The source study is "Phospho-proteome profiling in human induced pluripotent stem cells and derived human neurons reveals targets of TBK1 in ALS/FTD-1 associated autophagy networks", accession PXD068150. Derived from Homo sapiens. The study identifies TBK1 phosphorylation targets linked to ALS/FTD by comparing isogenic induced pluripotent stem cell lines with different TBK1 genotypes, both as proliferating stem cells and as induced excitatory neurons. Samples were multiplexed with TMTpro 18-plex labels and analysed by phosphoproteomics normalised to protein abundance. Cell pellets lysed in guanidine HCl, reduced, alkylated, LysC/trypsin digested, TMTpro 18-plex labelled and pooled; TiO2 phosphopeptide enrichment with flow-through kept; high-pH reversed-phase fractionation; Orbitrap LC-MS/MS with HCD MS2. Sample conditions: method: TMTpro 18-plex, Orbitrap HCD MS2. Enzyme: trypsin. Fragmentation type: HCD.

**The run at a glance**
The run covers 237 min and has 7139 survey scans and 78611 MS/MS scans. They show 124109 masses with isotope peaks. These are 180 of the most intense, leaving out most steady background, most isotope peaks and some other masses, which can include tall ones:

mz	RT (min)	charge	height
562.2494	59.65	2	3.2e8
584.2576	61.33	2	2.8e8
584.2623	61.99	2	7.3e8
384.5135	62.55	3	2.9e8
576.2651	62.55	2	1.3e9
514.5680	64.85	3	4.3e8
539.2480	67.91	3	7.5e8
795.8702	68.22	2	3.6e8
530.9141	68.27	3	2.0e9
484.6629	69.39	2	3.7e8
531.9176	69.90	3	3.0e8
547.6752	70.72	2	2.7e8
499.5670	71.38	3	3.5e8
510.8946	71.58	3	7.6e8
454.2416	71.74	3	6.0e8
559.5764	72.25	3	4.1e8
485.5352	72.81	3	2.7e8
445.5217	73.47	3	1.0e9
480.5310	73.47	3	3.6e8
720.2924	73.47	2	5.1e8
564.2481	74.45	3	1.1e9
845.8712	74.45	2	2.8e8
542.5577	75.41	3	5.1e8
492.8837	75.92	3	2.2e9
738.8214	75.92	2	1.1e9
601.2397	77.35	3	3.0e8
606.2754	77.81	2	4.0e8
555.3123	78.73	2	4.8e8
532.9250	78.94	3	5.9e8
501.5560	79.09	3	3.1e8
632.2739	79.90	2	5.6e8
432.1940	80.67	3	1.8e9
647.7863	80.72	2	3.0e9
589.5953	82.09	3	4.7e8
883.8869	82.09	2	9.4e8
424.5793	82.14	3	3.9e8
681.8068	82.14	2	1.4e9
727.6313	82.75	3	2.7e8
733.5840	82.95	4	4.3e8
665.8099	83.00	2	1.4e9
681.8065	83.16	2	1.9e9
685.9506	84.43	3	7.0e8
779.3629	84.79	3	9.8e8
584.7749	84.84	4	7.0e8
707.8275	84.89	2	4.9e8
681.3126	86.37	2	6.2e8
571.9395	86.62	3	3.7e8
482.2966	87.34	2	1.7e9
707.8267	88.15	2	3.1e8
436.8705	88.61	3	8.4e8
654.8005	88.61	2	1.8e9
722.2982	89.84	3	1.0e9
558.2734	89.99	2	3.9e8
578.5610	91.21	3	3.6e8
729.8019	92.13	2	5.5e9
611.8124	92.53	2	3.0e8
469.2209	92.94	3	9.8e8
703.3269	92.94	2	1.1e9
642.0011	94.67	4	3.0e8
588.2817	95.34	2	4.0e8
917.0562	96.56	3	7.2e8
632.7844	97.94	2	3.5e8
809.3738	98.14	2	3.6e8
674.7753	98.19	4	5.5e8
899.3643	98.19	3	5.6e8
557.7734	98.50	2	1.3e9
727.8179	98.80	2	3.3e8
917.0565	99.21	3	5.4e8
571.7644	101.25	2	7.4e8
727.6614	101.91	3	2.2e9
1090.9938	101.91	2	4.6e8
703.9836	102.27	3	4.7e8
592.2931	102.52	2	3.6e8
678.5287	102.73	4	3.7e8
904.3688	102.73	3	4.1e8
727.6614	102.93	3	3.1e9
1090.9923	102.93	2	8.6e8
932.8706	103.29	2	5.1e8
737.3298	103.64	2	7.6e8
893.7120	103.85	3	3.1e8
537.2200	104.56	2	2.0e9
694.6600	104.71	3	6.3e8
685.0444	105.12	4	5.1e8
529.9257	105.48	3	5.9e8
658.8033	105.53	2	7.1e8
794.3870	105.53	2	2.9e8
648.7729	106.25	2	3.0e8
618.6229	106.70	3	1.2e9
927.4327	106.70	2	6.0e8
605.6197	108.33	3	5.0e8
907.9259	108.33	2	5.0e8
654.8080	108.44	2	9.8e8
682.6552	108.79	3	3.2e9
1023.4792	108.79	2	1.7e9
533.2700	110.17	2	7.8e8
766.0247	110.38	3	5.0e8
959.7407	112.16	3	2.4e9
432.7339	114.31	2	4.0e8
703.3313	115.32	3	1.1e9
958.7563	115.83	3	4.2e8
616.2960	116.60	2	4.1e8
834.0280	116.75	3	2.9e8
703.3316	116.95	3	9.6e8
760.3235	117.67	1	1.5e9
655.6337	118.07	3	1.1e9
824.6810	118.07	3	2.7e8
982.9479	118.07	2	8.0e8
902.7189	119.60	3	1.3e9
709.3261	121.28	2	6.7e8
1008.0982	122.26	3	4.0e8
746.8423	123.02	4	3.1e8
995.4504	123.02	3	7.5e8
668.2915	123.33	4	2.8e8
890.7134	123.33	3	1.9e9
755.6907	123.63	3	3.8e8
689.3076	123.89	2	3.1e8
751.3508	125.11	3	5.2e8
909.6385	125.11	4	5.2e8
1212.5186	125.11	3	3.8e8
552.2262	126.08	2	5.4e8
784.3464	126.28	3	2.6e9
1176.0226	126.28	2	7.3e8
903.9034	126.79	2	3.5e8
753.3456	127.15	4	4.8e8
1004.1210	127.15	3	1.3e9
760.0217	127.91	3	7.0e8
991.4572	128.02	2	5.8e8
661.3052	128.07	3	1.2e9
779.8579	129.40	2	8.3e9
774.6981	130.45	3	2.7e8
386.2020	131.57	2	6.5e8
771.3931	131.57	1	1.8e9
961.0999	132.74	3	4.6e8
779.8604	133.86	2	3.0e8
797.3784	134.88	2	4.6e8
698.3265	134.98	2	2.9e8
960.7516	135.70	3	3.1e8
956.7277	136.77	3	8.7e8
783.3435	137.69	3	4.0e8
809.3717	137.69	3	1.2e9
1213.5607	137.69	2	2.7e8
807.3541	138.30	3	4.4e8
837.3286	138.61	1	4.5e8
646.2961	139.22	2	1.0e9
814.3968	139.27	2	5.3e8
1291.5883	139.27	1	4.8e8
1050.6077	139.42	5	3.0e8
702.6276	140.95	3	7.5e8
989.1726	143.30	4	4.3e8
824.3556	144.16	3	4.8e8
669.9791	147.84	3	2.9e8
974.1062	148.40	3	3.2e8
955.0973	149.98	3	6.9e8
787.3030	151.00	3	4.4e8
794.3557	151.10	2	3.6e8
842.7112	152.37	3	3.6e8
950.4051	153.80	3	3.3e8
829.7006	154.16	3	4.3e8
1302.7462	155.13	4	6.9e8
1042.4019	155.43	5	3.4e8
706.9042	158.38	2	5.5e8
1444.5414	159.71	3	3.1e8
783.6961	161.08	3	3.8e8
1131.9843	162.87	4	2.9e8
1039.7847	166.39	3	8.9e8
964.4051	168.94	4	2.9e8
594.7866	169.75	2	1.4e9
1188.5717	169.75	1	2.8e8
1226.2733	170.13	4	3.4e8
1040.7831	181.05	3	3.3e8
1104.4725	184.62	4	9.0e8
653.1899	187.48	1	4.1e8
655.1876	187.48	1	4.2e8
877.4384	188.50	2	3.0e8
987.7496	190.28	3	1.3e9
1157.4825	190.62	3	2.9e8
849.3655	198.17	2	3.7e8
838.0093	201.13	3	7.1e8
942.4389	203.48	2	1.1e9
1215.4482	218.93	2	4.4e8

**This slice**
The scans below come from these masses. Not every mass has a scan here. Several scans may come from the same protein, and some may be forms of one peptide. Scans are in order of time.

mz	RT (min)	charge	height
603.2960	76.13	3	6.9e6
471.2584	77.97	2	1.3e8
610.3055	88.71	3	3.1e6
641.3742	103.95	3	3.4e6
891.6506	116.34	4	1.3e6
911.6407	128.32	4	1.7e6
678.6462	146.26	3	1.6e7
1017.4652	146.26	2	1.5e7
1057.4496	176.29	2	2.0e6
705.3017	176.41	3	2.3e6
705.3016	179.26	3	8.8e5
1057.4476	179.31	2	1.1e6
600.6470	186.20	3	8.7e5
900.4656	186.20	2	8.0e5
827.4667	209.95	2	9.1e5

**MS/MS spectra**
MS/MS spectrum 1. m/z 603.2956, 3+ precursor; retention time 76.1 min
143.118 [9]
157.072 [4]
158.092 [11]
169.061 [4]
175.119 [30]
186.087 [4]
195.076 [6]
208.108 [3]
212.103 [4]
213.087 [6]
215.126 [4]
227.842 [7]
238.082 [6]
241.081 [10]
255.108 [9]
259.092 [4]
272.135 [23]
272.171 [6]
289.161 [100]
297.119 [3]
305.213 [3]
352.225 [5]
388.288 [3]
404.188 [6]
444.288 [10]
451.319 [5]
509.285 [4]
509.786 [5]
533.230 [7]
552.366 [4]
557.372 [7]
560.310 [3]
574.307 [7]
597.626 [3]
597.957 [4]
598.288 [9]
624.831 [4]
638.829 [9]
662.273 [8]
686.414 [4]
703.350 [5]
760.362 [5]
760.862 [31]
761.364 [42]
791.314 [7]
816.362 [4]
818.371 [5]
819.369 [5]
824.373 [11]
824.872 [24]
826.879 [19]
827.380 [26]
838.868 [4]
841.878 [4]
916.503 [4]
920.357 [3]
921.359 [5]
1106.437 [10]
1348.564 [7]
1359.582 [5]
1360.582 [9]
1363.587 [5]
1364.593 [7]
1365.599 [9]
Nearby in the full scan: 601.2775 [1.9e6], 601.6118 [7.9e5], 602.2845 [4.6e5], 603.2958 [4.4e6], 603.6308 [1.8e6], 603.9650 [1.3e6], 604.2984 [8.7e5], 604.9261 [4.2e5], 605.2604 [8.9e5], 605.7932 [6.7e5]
Peptide call: [TMTpro]-RLEGQEEEEDNR
Match confidence: confident
Ion assignments: 289.161 is y2; 175.119 is y1; 272.135 is y2-NH3; 158.092 is y1-NH3; 662.273 is y5; 557.372 is b2-NH3; 791.314 is y6; 533.230 is y4; 404.188 is y3; 352.225 is b3++; 760.362 is b10++; 686.414 is b3-NH3; 509.285 is b6++; 920.357 is y7; 305.213 is cleaved tag

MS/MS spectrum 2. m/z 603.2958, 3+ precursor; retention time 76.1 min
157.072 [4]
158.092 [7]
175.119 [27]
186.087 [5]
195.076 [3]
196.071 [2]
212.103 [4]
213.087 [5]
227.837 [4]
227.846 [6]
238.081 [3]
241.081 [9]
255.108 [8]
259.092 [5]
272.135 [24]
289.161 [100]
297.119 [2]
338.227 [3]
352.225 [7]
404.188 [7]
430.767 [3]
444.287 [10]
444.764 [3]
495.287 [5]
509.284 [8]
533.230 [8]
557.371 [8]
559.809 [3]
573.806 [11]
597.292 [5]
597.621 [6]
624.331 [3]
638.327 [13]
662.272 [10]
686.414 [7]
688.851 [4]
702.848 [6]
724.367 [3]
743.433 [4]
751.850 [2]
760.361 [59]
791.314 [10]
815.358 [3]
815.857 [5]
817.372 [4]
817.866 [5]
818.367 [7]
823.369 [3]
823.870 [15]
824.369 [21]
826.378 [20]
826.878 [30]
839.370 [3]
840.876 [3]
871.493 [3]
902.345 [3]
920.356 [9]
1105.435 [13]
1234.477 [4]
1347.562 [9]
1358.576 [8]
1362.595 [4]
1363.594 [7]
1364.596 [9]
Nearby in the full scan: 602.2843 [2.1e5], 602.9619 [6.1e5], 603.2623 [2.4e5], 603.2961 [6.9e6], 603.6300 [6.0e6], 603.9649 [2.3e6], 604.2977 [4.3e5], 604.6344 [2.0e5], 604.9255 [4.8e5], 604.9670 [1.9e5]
Same precursor as scan 1 and at about the same time. The peaks in common include that scan's b10++, y1, y2, y3, y4, y5, y6 and y7.
Peptide call: [TMTpro]-RLEGQEEEEDNR
Match confidence: confident
Ion assignments: 289.161 is y2; 760.361 is b10++; 175.119 is y1; 272.135 is y2-NH3; 638.327 is b8++; 1105.435 is y9; 573.806 is b7++; 791.314 is y6; 662.272 is y5; 241.081 is internal EE-H2O; 920.356 is y7; 1347.562 is y11; 509.284 is b6++; 533.230 is y4; 557.371 is b2-NH3; 352.225 is b3++; 686.414 is b3-NH3; 158.092 is y1-NH3; 404.188 is y3; 597.621 is parent-NH3+++; 702.848 is b9++; 259.092 is internal EE; 186.087 is internal GQ; 597.292 is parent-H2O+++; 743.433 is b4-NH3; 1234.477 is y10; 444.764 is b5++; 902.345 is y7-H2O; 871.493 is b5-NH3; 751.850 is b10-NH3++

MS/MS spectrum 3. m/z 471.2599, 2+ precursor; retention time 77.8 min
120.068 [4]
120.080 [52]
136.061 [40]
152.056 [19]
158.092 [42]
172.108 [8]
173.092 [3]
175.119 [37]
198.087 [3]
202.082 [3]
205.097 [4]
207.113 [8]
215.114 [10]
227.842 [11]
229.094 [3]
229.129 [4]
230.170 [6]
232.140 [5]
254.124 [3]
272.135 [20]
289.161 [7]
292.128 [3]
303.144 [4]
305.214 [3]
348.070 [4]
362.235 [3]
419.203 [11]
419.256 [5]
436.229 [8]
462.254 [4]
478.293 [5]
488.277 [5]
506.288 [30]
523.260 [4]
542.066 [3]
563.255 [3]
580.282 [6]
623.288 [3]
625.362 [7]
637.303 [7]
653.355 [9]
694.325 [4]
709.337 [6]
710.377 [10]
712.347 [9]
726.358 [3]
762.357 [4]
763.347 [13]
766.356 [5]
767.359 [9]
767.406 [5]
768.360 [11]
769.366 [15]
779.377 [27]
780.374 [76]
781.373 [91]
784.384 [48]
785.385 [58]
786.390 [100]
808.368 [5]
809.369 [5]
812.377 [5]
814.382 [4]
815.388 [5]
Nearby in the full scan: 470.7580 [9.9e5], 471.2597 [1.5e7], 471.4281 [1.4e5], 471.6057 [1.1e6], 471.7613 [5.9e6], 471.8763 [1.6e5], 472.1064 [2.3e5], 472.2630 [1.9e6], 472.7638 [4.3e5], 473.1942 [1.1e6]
Peptide call: [TMTpro]-GGSFGGR
Match confidence: confident
Ion assignments: 120.080 is F immonium; 158.092 is y1-NH3; 175.119 is y1; 506.288 is b3; 272.135 is y3-NH3; 419.203 is y4-NH3; 215.114 is y2-NH3; 710.377 is b5; 653.355 is b4; 436.229 is y4; 625.362 is a4; 289.161 is y3; 580.282 is y6; 478.293 is a3; 488.277 is b3-H2O; 419.256 is b2; 232.140 is y2; 767.406 is b6; 523.260 is y5; 462.254 is parent-H2O++; 563.255 is y6-NH3; 305.214 is cleaved tag; 362.235 is b1; 292.128 is internal GSF

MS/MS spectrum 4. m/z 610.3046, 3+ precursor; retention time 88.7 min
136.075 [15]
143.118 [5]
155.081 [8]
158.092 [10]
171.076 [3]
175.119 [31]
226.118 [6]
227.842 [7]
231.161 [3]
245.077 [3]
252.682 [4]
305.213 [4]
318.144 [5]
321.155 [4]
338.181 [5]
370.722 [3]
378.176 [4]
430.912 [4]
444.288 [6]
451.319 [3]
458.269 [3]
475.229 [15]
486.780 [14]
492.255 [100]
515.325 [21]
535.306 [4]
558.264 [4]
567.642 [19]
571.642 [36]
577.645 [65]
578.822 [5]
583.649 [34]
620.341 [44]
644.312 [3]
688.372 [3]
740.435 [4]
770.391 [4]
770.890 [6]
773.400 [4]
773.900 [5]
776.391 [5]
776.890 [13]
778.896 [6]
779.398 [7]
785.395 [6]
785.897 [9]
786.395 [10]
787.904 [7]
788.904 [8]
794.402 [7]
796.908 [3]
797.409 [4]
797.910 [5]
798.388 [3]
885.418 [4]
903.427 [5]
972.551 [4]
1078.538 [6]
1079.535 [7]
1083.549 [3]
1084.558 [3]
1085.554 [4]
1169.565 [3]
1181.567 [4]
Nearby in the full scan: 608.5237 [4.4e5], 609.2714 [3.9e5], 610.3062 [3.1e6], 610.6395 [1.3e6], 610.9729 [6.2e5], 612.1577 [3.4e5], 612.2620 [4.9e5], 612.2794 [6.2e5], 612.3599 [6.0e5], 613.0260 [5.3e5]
Peptide call: [TMTpro]-RAPQASGPST[Phospho]PGYR
Match confidence: fairly confident
Ion assignments: 492.255 is y4; 577.645 is parent-H3PO4+++; 620.341 is b10-H3PO4++; 175.119 is y1; 515.325 is b2-NH3; 475.229 is y4-NH3; 136.075 is Y immonium; 486.780 is b7++; 158.092 is y1-NH3; 155.081 is internal GP; 226.118 is internal PQ; 578.822 is b9++; 318.144 is internal PGY; 338.181 is y2; 903.427 is y9-H3PO4; 972.551 is b7; 321.155 is y2-NH3; 535.306 is b8++; 378.176 is y3-NH3; 305.213 is cleaved tag; 740.435 is b4-NH3; 458.269 is b6++; 370.722 is b4-NH3++; 231.161 is b1++

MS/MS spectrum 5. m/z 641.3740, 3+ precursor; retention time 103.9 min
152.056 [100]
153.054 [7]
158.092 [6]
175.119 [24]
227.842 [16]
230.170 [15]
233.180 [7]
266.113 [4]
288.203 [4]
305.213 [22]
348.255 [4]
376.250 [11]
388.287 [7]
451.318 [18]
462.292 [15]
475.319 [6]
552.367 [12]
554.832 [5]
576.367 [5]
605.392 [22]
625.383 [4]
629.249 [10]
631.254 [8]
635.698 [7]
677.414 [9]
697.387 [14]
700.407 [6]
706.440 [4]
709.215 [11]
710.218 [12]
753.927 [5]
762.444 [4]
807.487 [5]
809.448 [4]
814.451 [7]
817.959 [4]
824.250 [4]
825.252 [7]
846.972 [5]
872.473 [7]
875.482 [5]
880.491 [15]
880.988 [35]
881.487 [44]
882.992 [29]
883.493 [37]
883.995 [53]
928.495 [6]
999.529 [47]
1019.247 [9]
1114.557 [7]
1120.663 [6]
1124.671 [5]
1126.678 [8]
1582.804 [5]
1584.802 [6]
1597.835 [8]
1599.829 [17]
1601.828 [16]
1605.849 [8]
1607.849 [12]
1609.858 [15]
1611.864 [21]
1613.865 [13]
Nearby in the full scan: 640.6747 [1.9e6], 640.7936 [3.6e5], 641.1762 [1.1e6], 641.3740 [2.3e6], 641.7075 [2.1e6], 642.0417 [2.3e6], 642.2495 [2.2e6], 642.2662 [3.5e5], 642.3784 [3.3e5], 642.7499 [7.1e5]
Peptide call: [TMTpro]-AK[TMTpro]DANNGNLQLR
Match confidence: confident
Ion assignments: 999.529 is y9; 175.119 is y1; 305.213 is cleaved tag; 462.292 is b3++; 697.387 is b8++; 376.250 is b1; 1114.557 is y10; 635.698 is parent-NH3+++; 814.451 is y7; 928.495 is y8; 700.407 is y6; 158.092 is y1-NH3; 554.832 is b5++; 753.927 is b9++; 817.959 is b10++; 809.448 is b10-NH3++; 348.255 is a1; 288.203 is y2
Another precursor seems to contribute: [TMTpro]-AVTTPGK[TMTpro], charge 2, m/z 641.40; its peaks: 451.318 is y1; 475.319 is b2; 576.367 is b3; 605.392 is y3; 677.414 is b4; 706.440 is y4; 807.487 is y5

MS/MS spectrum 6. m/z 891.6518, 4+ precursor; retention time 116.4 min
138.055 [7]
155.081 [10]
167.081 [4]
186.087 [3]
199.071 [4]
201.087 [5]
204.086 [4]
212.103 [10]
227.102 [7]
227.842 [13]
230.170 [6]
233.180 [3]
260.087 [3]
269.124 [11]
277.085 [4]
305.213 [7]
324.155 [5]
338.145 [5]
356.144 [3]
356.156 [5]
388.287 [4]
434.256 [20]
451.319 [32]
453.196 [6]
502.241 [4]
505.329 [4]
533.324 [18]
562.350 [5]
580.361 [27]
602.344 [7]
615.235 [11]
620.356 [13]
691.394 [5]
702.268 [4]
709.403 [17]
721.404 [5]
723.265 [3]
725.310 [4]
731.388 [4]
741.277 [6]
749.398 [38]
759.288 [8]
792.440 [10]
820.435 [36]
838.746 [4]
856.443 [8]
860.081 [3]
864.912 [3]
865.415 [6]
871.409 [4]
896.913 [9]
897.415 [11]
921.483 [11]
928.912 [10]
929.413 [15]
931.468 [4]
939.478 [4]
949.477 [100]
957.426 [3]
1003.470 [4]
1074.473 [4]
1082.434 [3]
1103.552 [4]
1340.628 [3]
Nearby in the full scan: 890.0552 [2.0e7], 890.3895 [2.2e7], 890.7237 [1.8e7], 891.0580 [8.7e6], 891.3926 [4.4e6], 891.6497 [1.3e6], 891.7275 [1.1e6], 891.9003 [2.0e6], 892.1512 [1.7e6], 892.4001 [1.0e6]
Peptide call: [TMTpro]-EVSEAEPGGGSSGDSGPPEESGQEM[Oxidation]M[Oxidation]EEK[TMTpro]
Match confidence: confident
Ion assignments: 949.477 is b6; 749.398 is b4; 820.435 is b5; 451.319 is y1; 580.361 is y2; 434.256 is b1; 533.324 is b2; 709.403 is y3; 929.413 is y13++ iso1; 620.356 is b3; 921.483 is a6; 897.415 is y13-CH4SO++ iso1; 269.124 is internal PGGG; 155.081 is internal PG; 212.103 is internal PGG; 792.440 is a5; 928.912 is y13++; 896.913 is y13-CH4SO++; 856.443 is y4; 305.213 is cleaved tag; 602.344 is b3-H2O; 227.102 is internal EP; 453.196 is internal PPEE; 721.404 is a4; 324.155 is internal PPE; 562.350 is y2-H2O; 201.087 is internal EA; 691.394 is y3-H2O; 356.156 is internal PGGGS; 502.241 is y5++; 731.388 is b4-H2O; 939.478 is y5-CH4SO; 1103.552 is b8; 277.085 is internal EM[Oxidation]; 1003.470 is y5; 931.468 is b6-H2O; 505.329 is a2; 356.144 is internal PEE; 957.426 is y14++; 186.087 is internal GQ; 260.087 is internal SGD; 1340.628 is y9-CH4SO

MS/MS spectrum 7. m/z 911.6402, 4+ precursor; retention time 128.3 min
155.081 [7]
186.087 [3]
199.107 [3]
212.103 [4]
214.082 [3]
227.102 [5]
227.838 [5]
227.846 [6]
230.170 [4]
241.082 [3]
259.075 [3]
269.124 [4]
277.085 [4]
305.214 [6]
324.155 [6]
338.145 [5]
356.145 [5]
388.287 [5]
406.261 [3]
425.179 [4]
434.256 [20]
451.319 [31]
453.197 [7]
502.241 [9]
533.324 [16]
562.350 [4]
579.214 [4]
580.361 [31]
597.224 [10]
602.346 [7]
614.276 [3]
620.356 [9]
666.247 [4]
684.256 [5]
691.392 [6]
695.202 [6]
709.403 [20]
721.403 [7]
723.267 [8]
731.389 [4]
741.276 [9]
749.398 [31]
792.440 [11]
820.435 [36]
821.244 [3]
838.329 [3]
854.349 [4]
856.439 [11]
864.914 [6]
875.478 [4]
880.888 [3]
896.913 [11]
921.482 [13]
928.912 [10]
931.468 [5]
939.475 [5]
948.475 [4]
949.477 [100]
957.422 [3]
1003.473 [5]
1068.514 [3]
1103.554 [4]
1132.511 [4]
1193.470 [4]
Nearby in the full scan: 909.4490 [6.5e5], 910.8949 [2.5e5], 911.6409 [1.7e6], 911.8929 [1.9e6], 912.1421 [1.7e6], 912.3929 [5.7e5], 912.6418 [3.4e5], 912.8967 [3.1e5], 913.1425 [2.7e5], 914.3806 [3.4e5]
Peptide call: [TMTpro]-EVSEAEPGGGS[Phospho]SGDSGPPEESGQEM[Oxidation]M[Oxidation]EEK[TMTpro]
Match confidence: doubtful
Not ruled out: [TMTpro]-EVSEAEPGGGSS[Phospho]GDSGPPEESGQEM[Oxidation]M[Oxidation]EEK[TMTpro] - doubtful; [TMTpro]-EVSEAEPGGGSSGDS[Phospho]GPPEESGQEM[Oxidation]M[Oxidation]EEK[TMTpro] - doubtful
Same sequence; the site is what is uncertain.
Ion assignments, assuming the first: 949.477 is b6; 820.435 is b5; 451.319 is y1; 580.361 is y2; 749.398 is b4; 434.256 is b1; 709.403 is y3; 533.324 is b2; 921.482 is a6; 856.439 is y4; 792.440 is a5; 896.913 is y13-CH4SO++; 928.912 is y13++; 620.356 is b3; 502.241 is y5++; 453.197 is internal PPEE; 721.403 is a4; 155.081 is internal PG; 602.346 is b3-H2O; 324.155 is internal PPE; 691.392 is y3-H2O; 305.214 is cleaved tag; 356.145 is internal PEE; 939.475 is y5-CH4SO; 1003.473 is y5; 931.468 is b6-H2O; 227.102 is internal EP; 269.124 is internal PGGG; 1103.554 is b8; 731.389 is b4-H2O; 562.350 is y2-H2O; 212.103 is internal PGG; 277.085 is internal EM[Oxidation]; 1132.511 is y6; 259.075 is internal EM[Oxidation]-H2O; 186.087 is internal GQ; 1068.514 is y6-CH4SO; 199.107 is internal EP-CO; 406.261 is a1; 957.422 is y14++

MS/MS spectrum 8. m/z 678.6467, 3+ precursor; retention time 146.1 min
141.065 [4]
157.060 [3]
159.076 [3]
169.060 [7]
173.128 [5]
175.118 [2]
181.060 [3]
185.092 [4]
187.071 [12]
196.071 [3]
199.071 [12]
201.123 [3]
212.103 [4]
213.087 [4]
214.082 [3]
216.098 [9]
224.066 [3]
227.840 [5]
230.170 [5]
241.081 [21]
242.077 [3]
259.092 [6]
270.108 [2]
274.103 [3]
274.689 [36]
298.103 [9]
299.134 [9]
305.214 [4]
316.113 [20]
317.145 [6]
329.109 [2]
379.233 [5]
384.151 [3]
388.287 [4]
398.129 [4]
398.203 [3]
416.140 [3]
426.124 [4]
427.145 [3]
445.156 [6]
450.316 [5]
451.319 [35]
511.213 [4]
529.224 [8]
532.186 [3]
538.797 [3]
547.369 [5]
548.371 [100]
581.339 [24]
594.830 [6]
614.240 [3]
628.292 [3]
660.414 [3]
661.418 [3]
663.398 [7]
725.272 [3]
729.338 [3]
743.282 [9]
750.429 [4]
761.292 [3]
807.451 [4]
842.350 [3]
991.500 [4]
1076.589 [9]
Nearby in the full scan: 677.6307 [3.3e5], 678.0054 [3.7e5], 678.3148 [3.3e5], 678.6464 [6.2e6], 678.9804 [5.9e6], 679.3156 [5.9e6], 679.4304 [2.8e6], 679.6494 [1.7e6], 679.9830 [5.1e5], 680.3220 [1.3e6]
Peptide call: [Acetyl]-SEGESQTVLS[Phospho]SGSDPK[TMTpro]
Match confidence: leaning
Not ruled out: [Acetyl]-SEGESQTVLSS[Phospho]GSDPK[TMTpro] - doubtful
Same sequence; the site is what is uncertain.
Ion assignments, assuming the first: 548.371 is y2; 274.689 is y2++; 451.319 is y1; 241.081 is b2-H2O; 316.113 is b3; 187.071 is internal EG; 299.134 is internal SQT-H2O; 743.282 is b7-H2O; 298.103 is b3-H2O; 1076.589 is y8-H3PO4; 216.098 is internal SQ; 663.398 is y3; 169.060 is internal EG-H2O; 445.156 is b4; 317.145 is internal SQT; 259.092 is b2; 173.128 is internal TV-CO; 305.214 is cleaved tag; 807.451 is y5; 213.087 is internal DP; 750.429 is y4; 185.092 is internal DP-CO; 427.145 is b4-H2O; 761.292 is b7; 159.076 is internal EG-CO; 842.350 is b8-H2O; 201.123 is internal TV; 538.797 is y8-H3PO4++; 532.186 is b5; 274.103 is internal GES

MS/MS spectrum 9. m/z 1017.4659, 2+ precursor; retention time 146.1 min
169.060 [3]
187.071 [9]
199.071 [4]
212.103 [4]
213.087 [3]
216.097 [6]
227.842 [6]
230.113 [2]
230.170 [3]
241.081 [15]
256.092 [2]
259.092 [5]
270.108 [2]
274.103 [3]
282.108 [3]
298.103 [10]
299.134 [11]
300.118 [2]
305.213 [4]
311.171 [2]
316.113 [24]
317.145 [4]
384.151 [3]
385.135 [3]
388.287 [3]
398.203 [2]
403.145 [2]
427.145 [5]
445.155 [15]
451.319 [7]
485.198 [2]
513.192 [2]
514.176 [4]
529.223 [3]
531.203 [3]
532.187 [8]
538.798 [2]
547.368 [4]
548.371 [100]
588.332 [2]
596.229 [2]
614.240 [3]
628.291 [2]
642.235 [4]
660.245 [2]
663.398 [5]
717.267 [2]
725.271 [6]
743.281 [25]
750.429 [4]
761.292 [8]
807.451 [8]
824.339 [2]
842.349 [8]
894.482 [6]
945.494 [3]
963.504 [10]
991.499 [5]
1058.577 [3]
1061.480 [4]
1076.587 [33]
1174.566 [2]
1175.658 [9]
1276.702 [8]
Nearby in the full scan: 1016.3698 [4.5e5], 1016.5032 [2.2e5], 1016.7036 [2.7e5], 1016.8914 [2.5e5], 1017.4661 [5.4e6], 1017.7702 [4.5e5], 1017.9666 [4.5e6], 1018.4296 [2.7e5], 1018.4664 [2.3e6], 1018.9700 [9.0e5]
Peptide call: [Acetyl]-SEGESQTVLS[Phospho]SGSDPK[TMTpro]
Match confidence: confident
Ion assignments: 548.371 is y2; 1076.587 is y8-H3PO4; 743.281 is b7-H2O; 316.113 is b3; 241.081 is b2-H2O; 445.155 is b4; 299.134 is internal SQT-H2O; 298.103 is b3-H2O; 963.504 is y7-H3PO4; 187.071 is internal EG; 1175.658 is y9-H3PO4; 807.451 is y5; 761.292 is b7; 842.349 is b8-H2O; 1276.702 is y10-H3PO4; 532.187 is b5; 451.319 is y1; 216.097 is internal SQ; 894.482 is y6; 663.398 is y3; 427.145 is b4-H2O; 259.092 is b2; 514.176 is b5-H2O; 212.103 is internal QT-H2O; 1061.480 is y7; 305.213 is cleaved tag; 750.429 is y4; 317.145 is internal SQT; 642.235 is b6-H2O; 274.103 is internal GES; 169.060 is internal EG-H2O; 282.108 is internal SDP-H2O; 213.087 is internal DP; 230.113 is internal QT; 300.118 is internal SDP; 256.092 is internal GES-H2O; 403.145 is internal EGES; 538.798 is y8-H3PO4++; 588.332 is y9-H3PO4++; 1174.566 is y8; 660.245 is b6

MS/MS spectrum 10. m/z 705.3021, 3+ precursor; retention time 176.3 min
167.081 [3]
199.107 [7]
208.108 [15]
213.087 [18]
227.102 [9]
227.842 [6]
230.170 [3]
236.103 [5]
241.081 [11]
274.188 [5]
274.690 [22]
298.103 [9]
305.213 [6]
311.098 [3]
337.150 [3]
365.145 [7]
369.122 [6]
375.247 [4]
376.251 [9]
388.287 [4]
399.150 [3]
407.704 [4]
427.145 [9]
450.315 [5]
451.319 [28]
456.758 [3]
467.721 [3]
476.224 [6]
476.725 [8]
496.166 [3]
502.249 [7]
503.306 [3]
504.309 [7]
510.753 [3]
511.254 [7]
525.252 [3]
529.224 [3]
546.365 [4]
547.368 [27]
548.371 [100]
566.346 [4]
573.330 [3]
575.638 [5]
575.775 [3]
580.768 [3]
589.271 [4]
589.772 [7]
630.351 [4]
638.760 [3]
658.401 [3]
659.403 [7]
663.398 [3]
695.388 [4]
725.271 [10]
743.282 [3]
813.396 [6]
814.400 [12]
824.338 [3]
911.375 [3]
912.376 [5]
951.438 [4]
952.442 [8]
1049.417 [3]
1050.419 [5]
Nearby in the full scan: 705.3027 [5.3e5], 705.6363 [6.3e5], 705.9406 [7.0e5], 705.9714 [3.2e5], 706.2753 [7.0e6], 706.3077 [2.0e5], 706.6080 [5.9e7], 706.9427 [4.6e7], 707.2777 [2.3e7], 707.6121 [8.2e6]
Peptide call: [Acetyl]-S[Phospho]EGESQTVLSSGS[Phospho]DPK[TMTpro]
Match confidence: doubtful
Not ruled out: [Acetyl]-S[Phospho]EGESQTVLS[Phospho]SGSDPK[TMTpro] - doubtful; [Acetyl]-S[Phospho]EGESQTVLSS[Phospho]GSDPK[TMTpro] - doubtful
Same sequence; the site is what is uncertain.
Ion assignments, assuming the first: 548.371 is y2; 451.319 is y1; 274.690 is y2++; 241.081 is b2-H3PO4; 427.145 is b4-H3PO4; 298.103 is b3-H3PO4; 305.213 is cleaved tag; 743.282 is b7-H3PO4; 663.398 is y3

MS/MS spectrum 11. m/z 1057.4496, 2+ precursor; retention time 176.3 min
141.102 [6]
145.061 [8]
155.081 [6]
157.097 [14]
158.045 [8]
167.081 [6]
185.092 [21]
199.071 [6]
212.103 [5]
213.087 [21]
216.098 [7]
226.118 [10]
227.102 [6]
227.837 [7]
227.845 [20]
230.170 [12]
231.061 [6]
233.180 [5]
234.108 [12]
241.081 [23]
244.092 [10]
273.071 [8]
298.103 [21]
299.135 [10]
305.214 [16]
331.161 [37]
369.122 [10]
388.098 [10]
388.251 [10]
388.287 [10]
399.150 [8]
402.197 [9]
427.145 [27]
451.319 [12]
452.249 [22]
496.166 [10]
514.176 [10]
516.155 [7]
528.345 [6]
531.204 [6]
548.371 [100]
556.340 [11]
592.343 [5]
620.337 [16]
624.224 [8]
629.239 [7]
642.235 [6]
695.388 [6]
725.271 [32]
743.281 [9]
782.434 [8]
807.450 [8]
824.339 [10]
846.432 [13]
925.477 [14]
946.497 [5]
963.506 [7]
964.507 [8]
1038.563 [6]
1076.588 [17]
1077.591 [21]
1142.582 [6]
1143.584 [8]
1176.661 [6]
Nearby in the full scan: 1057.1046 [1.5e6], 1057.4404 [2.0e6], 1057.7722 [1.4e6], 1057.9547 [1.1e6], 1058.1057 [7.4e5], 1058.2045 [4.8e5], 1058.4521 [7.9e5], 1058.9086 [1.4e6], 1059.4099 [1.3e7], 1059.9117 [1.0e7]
Compared with scan 9, the neutral mass is about 79.97 Da heavier. Recurring here: that scan's y1, y2 and y5.
Peptide call: [Acetyl]-S[Phospho]EGESQTVLS[Phospho]SGSDPK[TMTpro]
Match confidence: tentative
Not ruled out: [Acetyl]-S[Phospho]EGESQTVLSS[Phospho]GSDPK[TMTpro] - tentative
Same sequence; the site is what is uncertain.
Ion assignments, assuming the first: 548.371 is y2; 427.145 is b4-H3PO4; 241.081 is b2-H3PO4; 298.103 is b3-H3PO4; 1077.591 is y8-H3PO4 iso1; 1076.588 is y8-H3PO4; 305.214 is cleaved tag; 451.319 is y1; 514.176 is b5-H3PO4; 743.281 is b7-H3PO4; 807.450 is y5; 964.507 is y7-H3PO4 iso1; 963.506 is y7-H3PO4; 642.235 is b6-H3PO4

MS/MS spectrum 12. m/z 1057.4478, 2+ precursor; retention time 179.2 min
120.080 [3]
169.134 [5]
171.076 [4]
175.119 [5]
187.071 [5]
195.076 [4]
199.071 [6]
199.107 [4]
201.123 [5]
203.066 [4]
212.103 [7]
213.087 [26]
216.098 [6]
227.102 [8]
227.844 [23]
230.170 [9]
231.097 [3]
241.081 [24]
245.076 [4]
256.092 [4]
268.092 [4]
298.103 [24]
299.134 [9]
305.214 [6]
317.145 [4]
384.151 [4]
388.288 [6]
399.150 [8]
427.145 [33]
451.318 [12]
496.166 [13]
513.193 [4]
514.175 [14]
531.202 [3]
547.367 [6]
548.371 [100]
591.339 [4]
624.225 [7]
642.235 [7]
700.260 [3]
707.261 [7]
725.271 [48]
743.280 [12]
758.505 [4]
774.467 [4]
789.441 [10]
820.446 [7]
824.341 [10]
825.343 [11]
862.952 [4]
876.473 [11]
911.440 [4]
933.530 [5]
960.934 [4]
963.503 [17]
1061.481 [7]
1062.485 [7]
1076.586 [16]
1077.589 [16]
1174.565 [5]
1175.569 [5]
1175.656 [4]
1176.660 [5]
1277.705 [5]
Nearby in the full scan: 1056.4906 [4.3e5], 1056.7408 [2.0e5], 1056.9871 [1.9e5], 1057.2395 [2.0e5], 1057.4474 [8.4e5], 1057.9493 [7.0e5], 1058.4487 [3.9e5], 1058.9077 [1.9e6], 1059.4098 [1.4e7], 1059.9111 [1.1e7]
Relative to scan 9, this peptide measures about 79.96 Da heavier. Shared peaks include that scan's y1, y2, y7 and y8.
Peptide call: [Acetyl]-S[Phospho]EGESQTVLSSGS[Phospho]DPK[TMTpro]
Match confidence: fairly confident
Not ruled out: [Acetyl]-S[Phospho]EGESQTVLSS[Phospho]GSDPK[TMTpro] - doubtful
Same sequence; the site is what is uncertain.
Ion assignments, assuming the first: 548.371 is y2; 427.145 is b4-H3PO4; 213.087 is internal DP; 298.103 is b3-H3PO4; 241.081 is b2-H3PO4; 963.503 is y7-H3PO4; 1077.589 is y8-H3PO4 iso1; 1076.586 is y8-H3PO4; 514.175 is b5-H3PO4; 451.318 is y1; 743.280 is b7-H3PO4; 876.473 is y6-H3PO4; 789.441 is y5-H3PO4; 299.134 is internal SQT-H2O; 1062.485 is y7 iso1; 642.235 is b6-H3PO4; 1061.481 is y7; 305.214 is cleaved tag; 216.098 is internal SQ; 187.071 is internal EG; 1175.569 is y8 iso1; 1174.565 is y8; 1176.660 is y9-H3PO4 iso1; 201.123 is internal TV; 317.145 is internal SQT; 1175.656 is y9-H3PO4

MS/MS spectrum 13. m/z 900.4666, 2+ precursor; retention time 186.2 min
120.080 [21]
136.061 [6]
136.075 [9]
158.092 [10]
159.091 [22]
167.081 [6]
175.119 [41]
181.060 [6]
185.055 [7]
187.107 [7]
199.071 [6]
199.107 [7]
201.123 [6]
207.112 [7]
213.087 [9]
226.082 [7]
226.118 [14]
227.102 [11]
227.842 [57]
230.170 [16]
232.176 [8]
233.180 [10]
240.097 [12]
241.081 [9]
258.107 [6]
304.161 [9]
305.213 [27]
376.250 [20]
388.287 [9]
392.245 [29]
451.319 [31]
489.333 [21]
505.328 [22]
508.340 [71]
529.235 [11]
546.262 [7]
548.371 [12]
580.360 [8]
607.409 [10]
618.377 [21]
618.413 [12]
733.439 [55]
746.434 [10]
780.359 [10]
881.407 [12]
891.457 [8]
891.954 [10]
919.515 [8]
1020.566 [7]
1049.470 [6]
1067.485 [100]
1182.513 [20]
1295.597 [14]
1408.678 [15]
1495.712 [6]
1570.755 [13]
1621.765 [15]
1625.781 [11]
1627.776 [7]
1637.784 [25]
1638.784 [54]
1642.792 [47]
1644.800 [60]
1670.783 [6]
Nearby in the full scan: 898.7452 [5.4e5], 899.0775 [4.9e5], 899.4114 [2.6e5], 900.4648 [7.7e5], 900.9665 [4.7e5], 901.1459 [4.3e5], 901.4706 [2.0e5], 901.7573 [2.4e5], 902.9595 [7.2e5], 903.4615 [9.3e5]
Peptide call: [TMTpro]-SILDWTSFNQER
Match confidence: confident
Ion assignments: 1067.485 is y8; 733.439 is b4; 175.119 is y1; 392.245 is b1; 305.213 is cleaved tag; 159.091 is W immonium; 505.328 is b2; 120.080 is F immonium; 1182.513 is y9; 1408.678 is y11; 1295.597 is y10; 618.413 is b3; 881.407 is y7; 529.235 is y4-NH3; 158.092 is y1-NH3; 891.954 is parent-NH3++; 780.359 is y6; 304.161 is y2; 891.457 is parent-H2O++; 919.515 is b5; 1020.566 is b6; 546.262 is y4; 1049.470 is y8-H2O

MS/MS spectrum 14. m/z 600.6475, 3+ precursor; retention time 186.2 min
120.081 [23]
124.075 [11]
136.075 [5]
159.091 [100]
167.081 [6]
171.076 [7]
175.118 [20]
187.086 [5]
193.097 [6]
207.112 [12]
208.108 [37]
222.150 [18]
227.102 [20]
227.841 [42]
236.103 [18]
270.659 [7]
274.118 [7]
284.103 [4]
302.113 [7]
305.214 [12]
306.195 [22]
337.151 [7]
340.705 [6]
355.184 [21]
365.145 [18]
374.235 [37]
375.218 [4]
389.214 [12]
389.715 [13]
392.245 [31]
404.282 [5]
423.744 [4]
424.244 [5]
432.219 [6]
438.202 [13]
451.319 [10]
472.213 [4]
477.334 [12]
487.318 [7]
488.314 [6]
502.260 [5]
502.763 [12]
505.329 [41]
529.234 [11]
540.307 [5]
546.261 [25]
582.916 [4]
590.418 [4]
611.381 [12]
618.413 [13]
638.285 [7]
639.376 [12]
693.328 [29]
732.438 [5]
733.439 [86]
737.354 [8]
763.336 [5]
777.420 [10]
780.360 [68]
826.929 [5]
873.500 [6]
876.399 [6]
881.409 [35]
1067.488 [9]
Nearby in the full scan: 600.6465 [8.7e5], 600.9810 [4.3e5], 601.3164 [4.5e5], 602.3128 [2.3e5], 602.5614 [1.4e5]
The same neutral mass as scan 13, in a different charge state and at about the same time. Recurring here: scan 13's b2, b3, b4, y1, y4, y6, y7 and y8.
Peptide call: [TMTpro]-SILDWTSFNQER
Match confidence: confident
Ion assignments: 159.091 is W immonium; 733.439 is b4; 780.360 is y6; 505.329 is b2; 881.409 is y7; 392.245 is b1; 693.328 is y5; 546.261 is y4; 120.081 is F immonium; 175.118 is y1; 618.413 is b3; 477.334 is a2; 305.214 is cleaved tag; 529.234 is y4-NH3; 1067.488 is y8; 274.118 is internal DW-CO; 487.318 is b2-H2O; 302.113 is internal DW; 432.219 is y3; 763.336 is y6-NH3; 590.418 is a3

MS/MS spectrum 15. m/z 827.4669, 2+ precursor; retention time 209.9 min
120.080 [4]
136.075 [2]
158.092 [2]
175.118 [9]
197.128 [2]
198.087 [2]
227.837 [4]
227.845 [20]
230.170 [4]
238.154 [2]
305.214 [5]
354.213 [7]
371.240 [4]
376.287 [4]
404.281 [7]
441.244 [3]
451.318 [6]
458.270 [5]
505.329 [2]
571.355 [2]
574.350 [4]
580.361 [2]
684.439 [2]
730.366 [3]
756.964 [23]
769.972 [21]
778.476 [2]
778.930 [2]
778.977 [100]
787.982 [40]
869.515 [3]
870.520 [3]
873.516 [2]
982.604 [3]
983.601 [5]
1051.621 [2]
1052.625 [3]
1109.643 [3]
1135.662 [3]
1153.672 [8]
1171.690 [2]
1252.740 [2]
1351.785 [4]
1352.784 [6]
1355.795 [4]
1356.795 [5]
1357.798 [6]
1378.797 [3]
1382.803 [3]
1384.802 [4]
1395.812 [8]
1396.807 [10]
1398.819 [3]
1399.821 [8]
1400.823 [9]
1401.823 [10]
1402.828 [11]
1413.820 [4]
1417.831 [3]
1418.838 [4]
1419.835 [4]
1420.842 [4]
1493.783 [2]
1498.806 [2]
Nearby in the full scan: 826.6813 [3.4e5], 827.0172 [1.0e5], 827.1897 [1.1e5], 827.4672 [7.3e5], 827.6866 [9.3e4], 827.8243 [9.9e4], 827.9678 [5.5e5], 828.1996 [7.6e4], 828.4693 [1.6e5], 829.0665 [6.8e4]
Peptide call: [TMTpro]-VTS[Phospho]LANLISPVR
Match confidence: fairly confident
Ion assignments: 175.118 is y1; 404.281 is b1; 354.213 is y3-NH3; 305.214 is cleaved tag; 458.270 is y4; 376.287 is a1; 371.240 is y3; 574.350 is b3-H3PO4; 441.244 is y4-NH3; 869.515 is y8; 982.604 is y9; 158.092 is y1-NH3; 571.355 is y5; 1051.621 is y10-H3PO4; 778.476 is parent-H3PO4++; 684.439 is y6; 505.329 is b2

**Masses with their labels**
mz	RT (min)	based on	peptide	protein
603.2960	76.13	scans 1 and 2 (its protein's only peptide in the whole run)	[TMTpro]-RLEGQEEEEDNR	CHGA (rests on one peptide)
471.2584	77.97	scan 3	[TMTpro]-GGSFGGR	HNRNPA3
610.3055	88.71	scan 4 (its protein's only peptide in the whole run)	[TMTpro]-RAPQASGPST[Phospho]PGYR	ZXDC (rests on one peptide)
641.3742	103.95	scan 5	[TMTpro]-AK[TMTpro]DANNGNLQLR	SSB
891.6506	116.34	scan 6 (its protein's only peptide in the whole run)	[TMTpro]-EVSEAEPGGGSSGDSGPPEESGQEM[Oxidation]M[Oxidation]EEK[TMTpro]	GSPT2 (rests on one peptide)
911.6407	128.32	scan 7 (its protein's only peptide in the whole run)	[TMTpro]-EVSEAEPGGGS[Phospho]SGDSGPPEESGQEM[Oxidation]M[Oxidation]EEK[TMTpro] (site uncertain)	GSPT2 (rests on one peptide)
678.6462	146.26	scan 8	[Acetyl]-SEGESQTVLS[Phospho]SGSDPK[TMTpro] (site uncertain)	NRBP1
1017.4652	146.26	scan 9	[Acetyl]-SEGESQTVLS[Phospho]SGSDPK[TMTpro]	NRBP1
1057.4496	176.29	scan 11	[Acetyl]-S[Phospho]EGESQTVLS[Phospho]SGSDPK[TMTpro] (site uncertain)	NRBP1
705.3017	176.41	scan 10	[Acetyl]-S[Phospho]EGESQTVLSSGS[Phospho]DPK[TMTpro] (only a guess)	NRBP1, if the peptide is right
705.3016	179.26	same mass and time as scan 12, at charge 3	[Acetyl]-S[Phospho]EGESQTVLSSGS[Phospho]DPK[TMTpro] (site uncertain)	NRBP1
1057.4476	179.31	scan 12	[Acetyl]-S[Phospho]EGESQTVLSSGS[Phospho]DPK[TMTpro] (site uncertain)	NRBP1
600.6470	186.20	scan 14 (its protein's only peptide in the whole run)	[TMTpro]-SILDWTSFNQER	GLA (rests on one peptide)
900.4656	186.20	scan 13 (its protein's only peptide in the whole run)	[TMTpro]-SILDWTSFNQER	GLA (rests on one peptide)
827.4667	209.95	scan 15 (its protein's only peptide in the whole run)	[TMTpro]-VTS[Phospho]LANLISPVR	NET1 (rests on one peptide)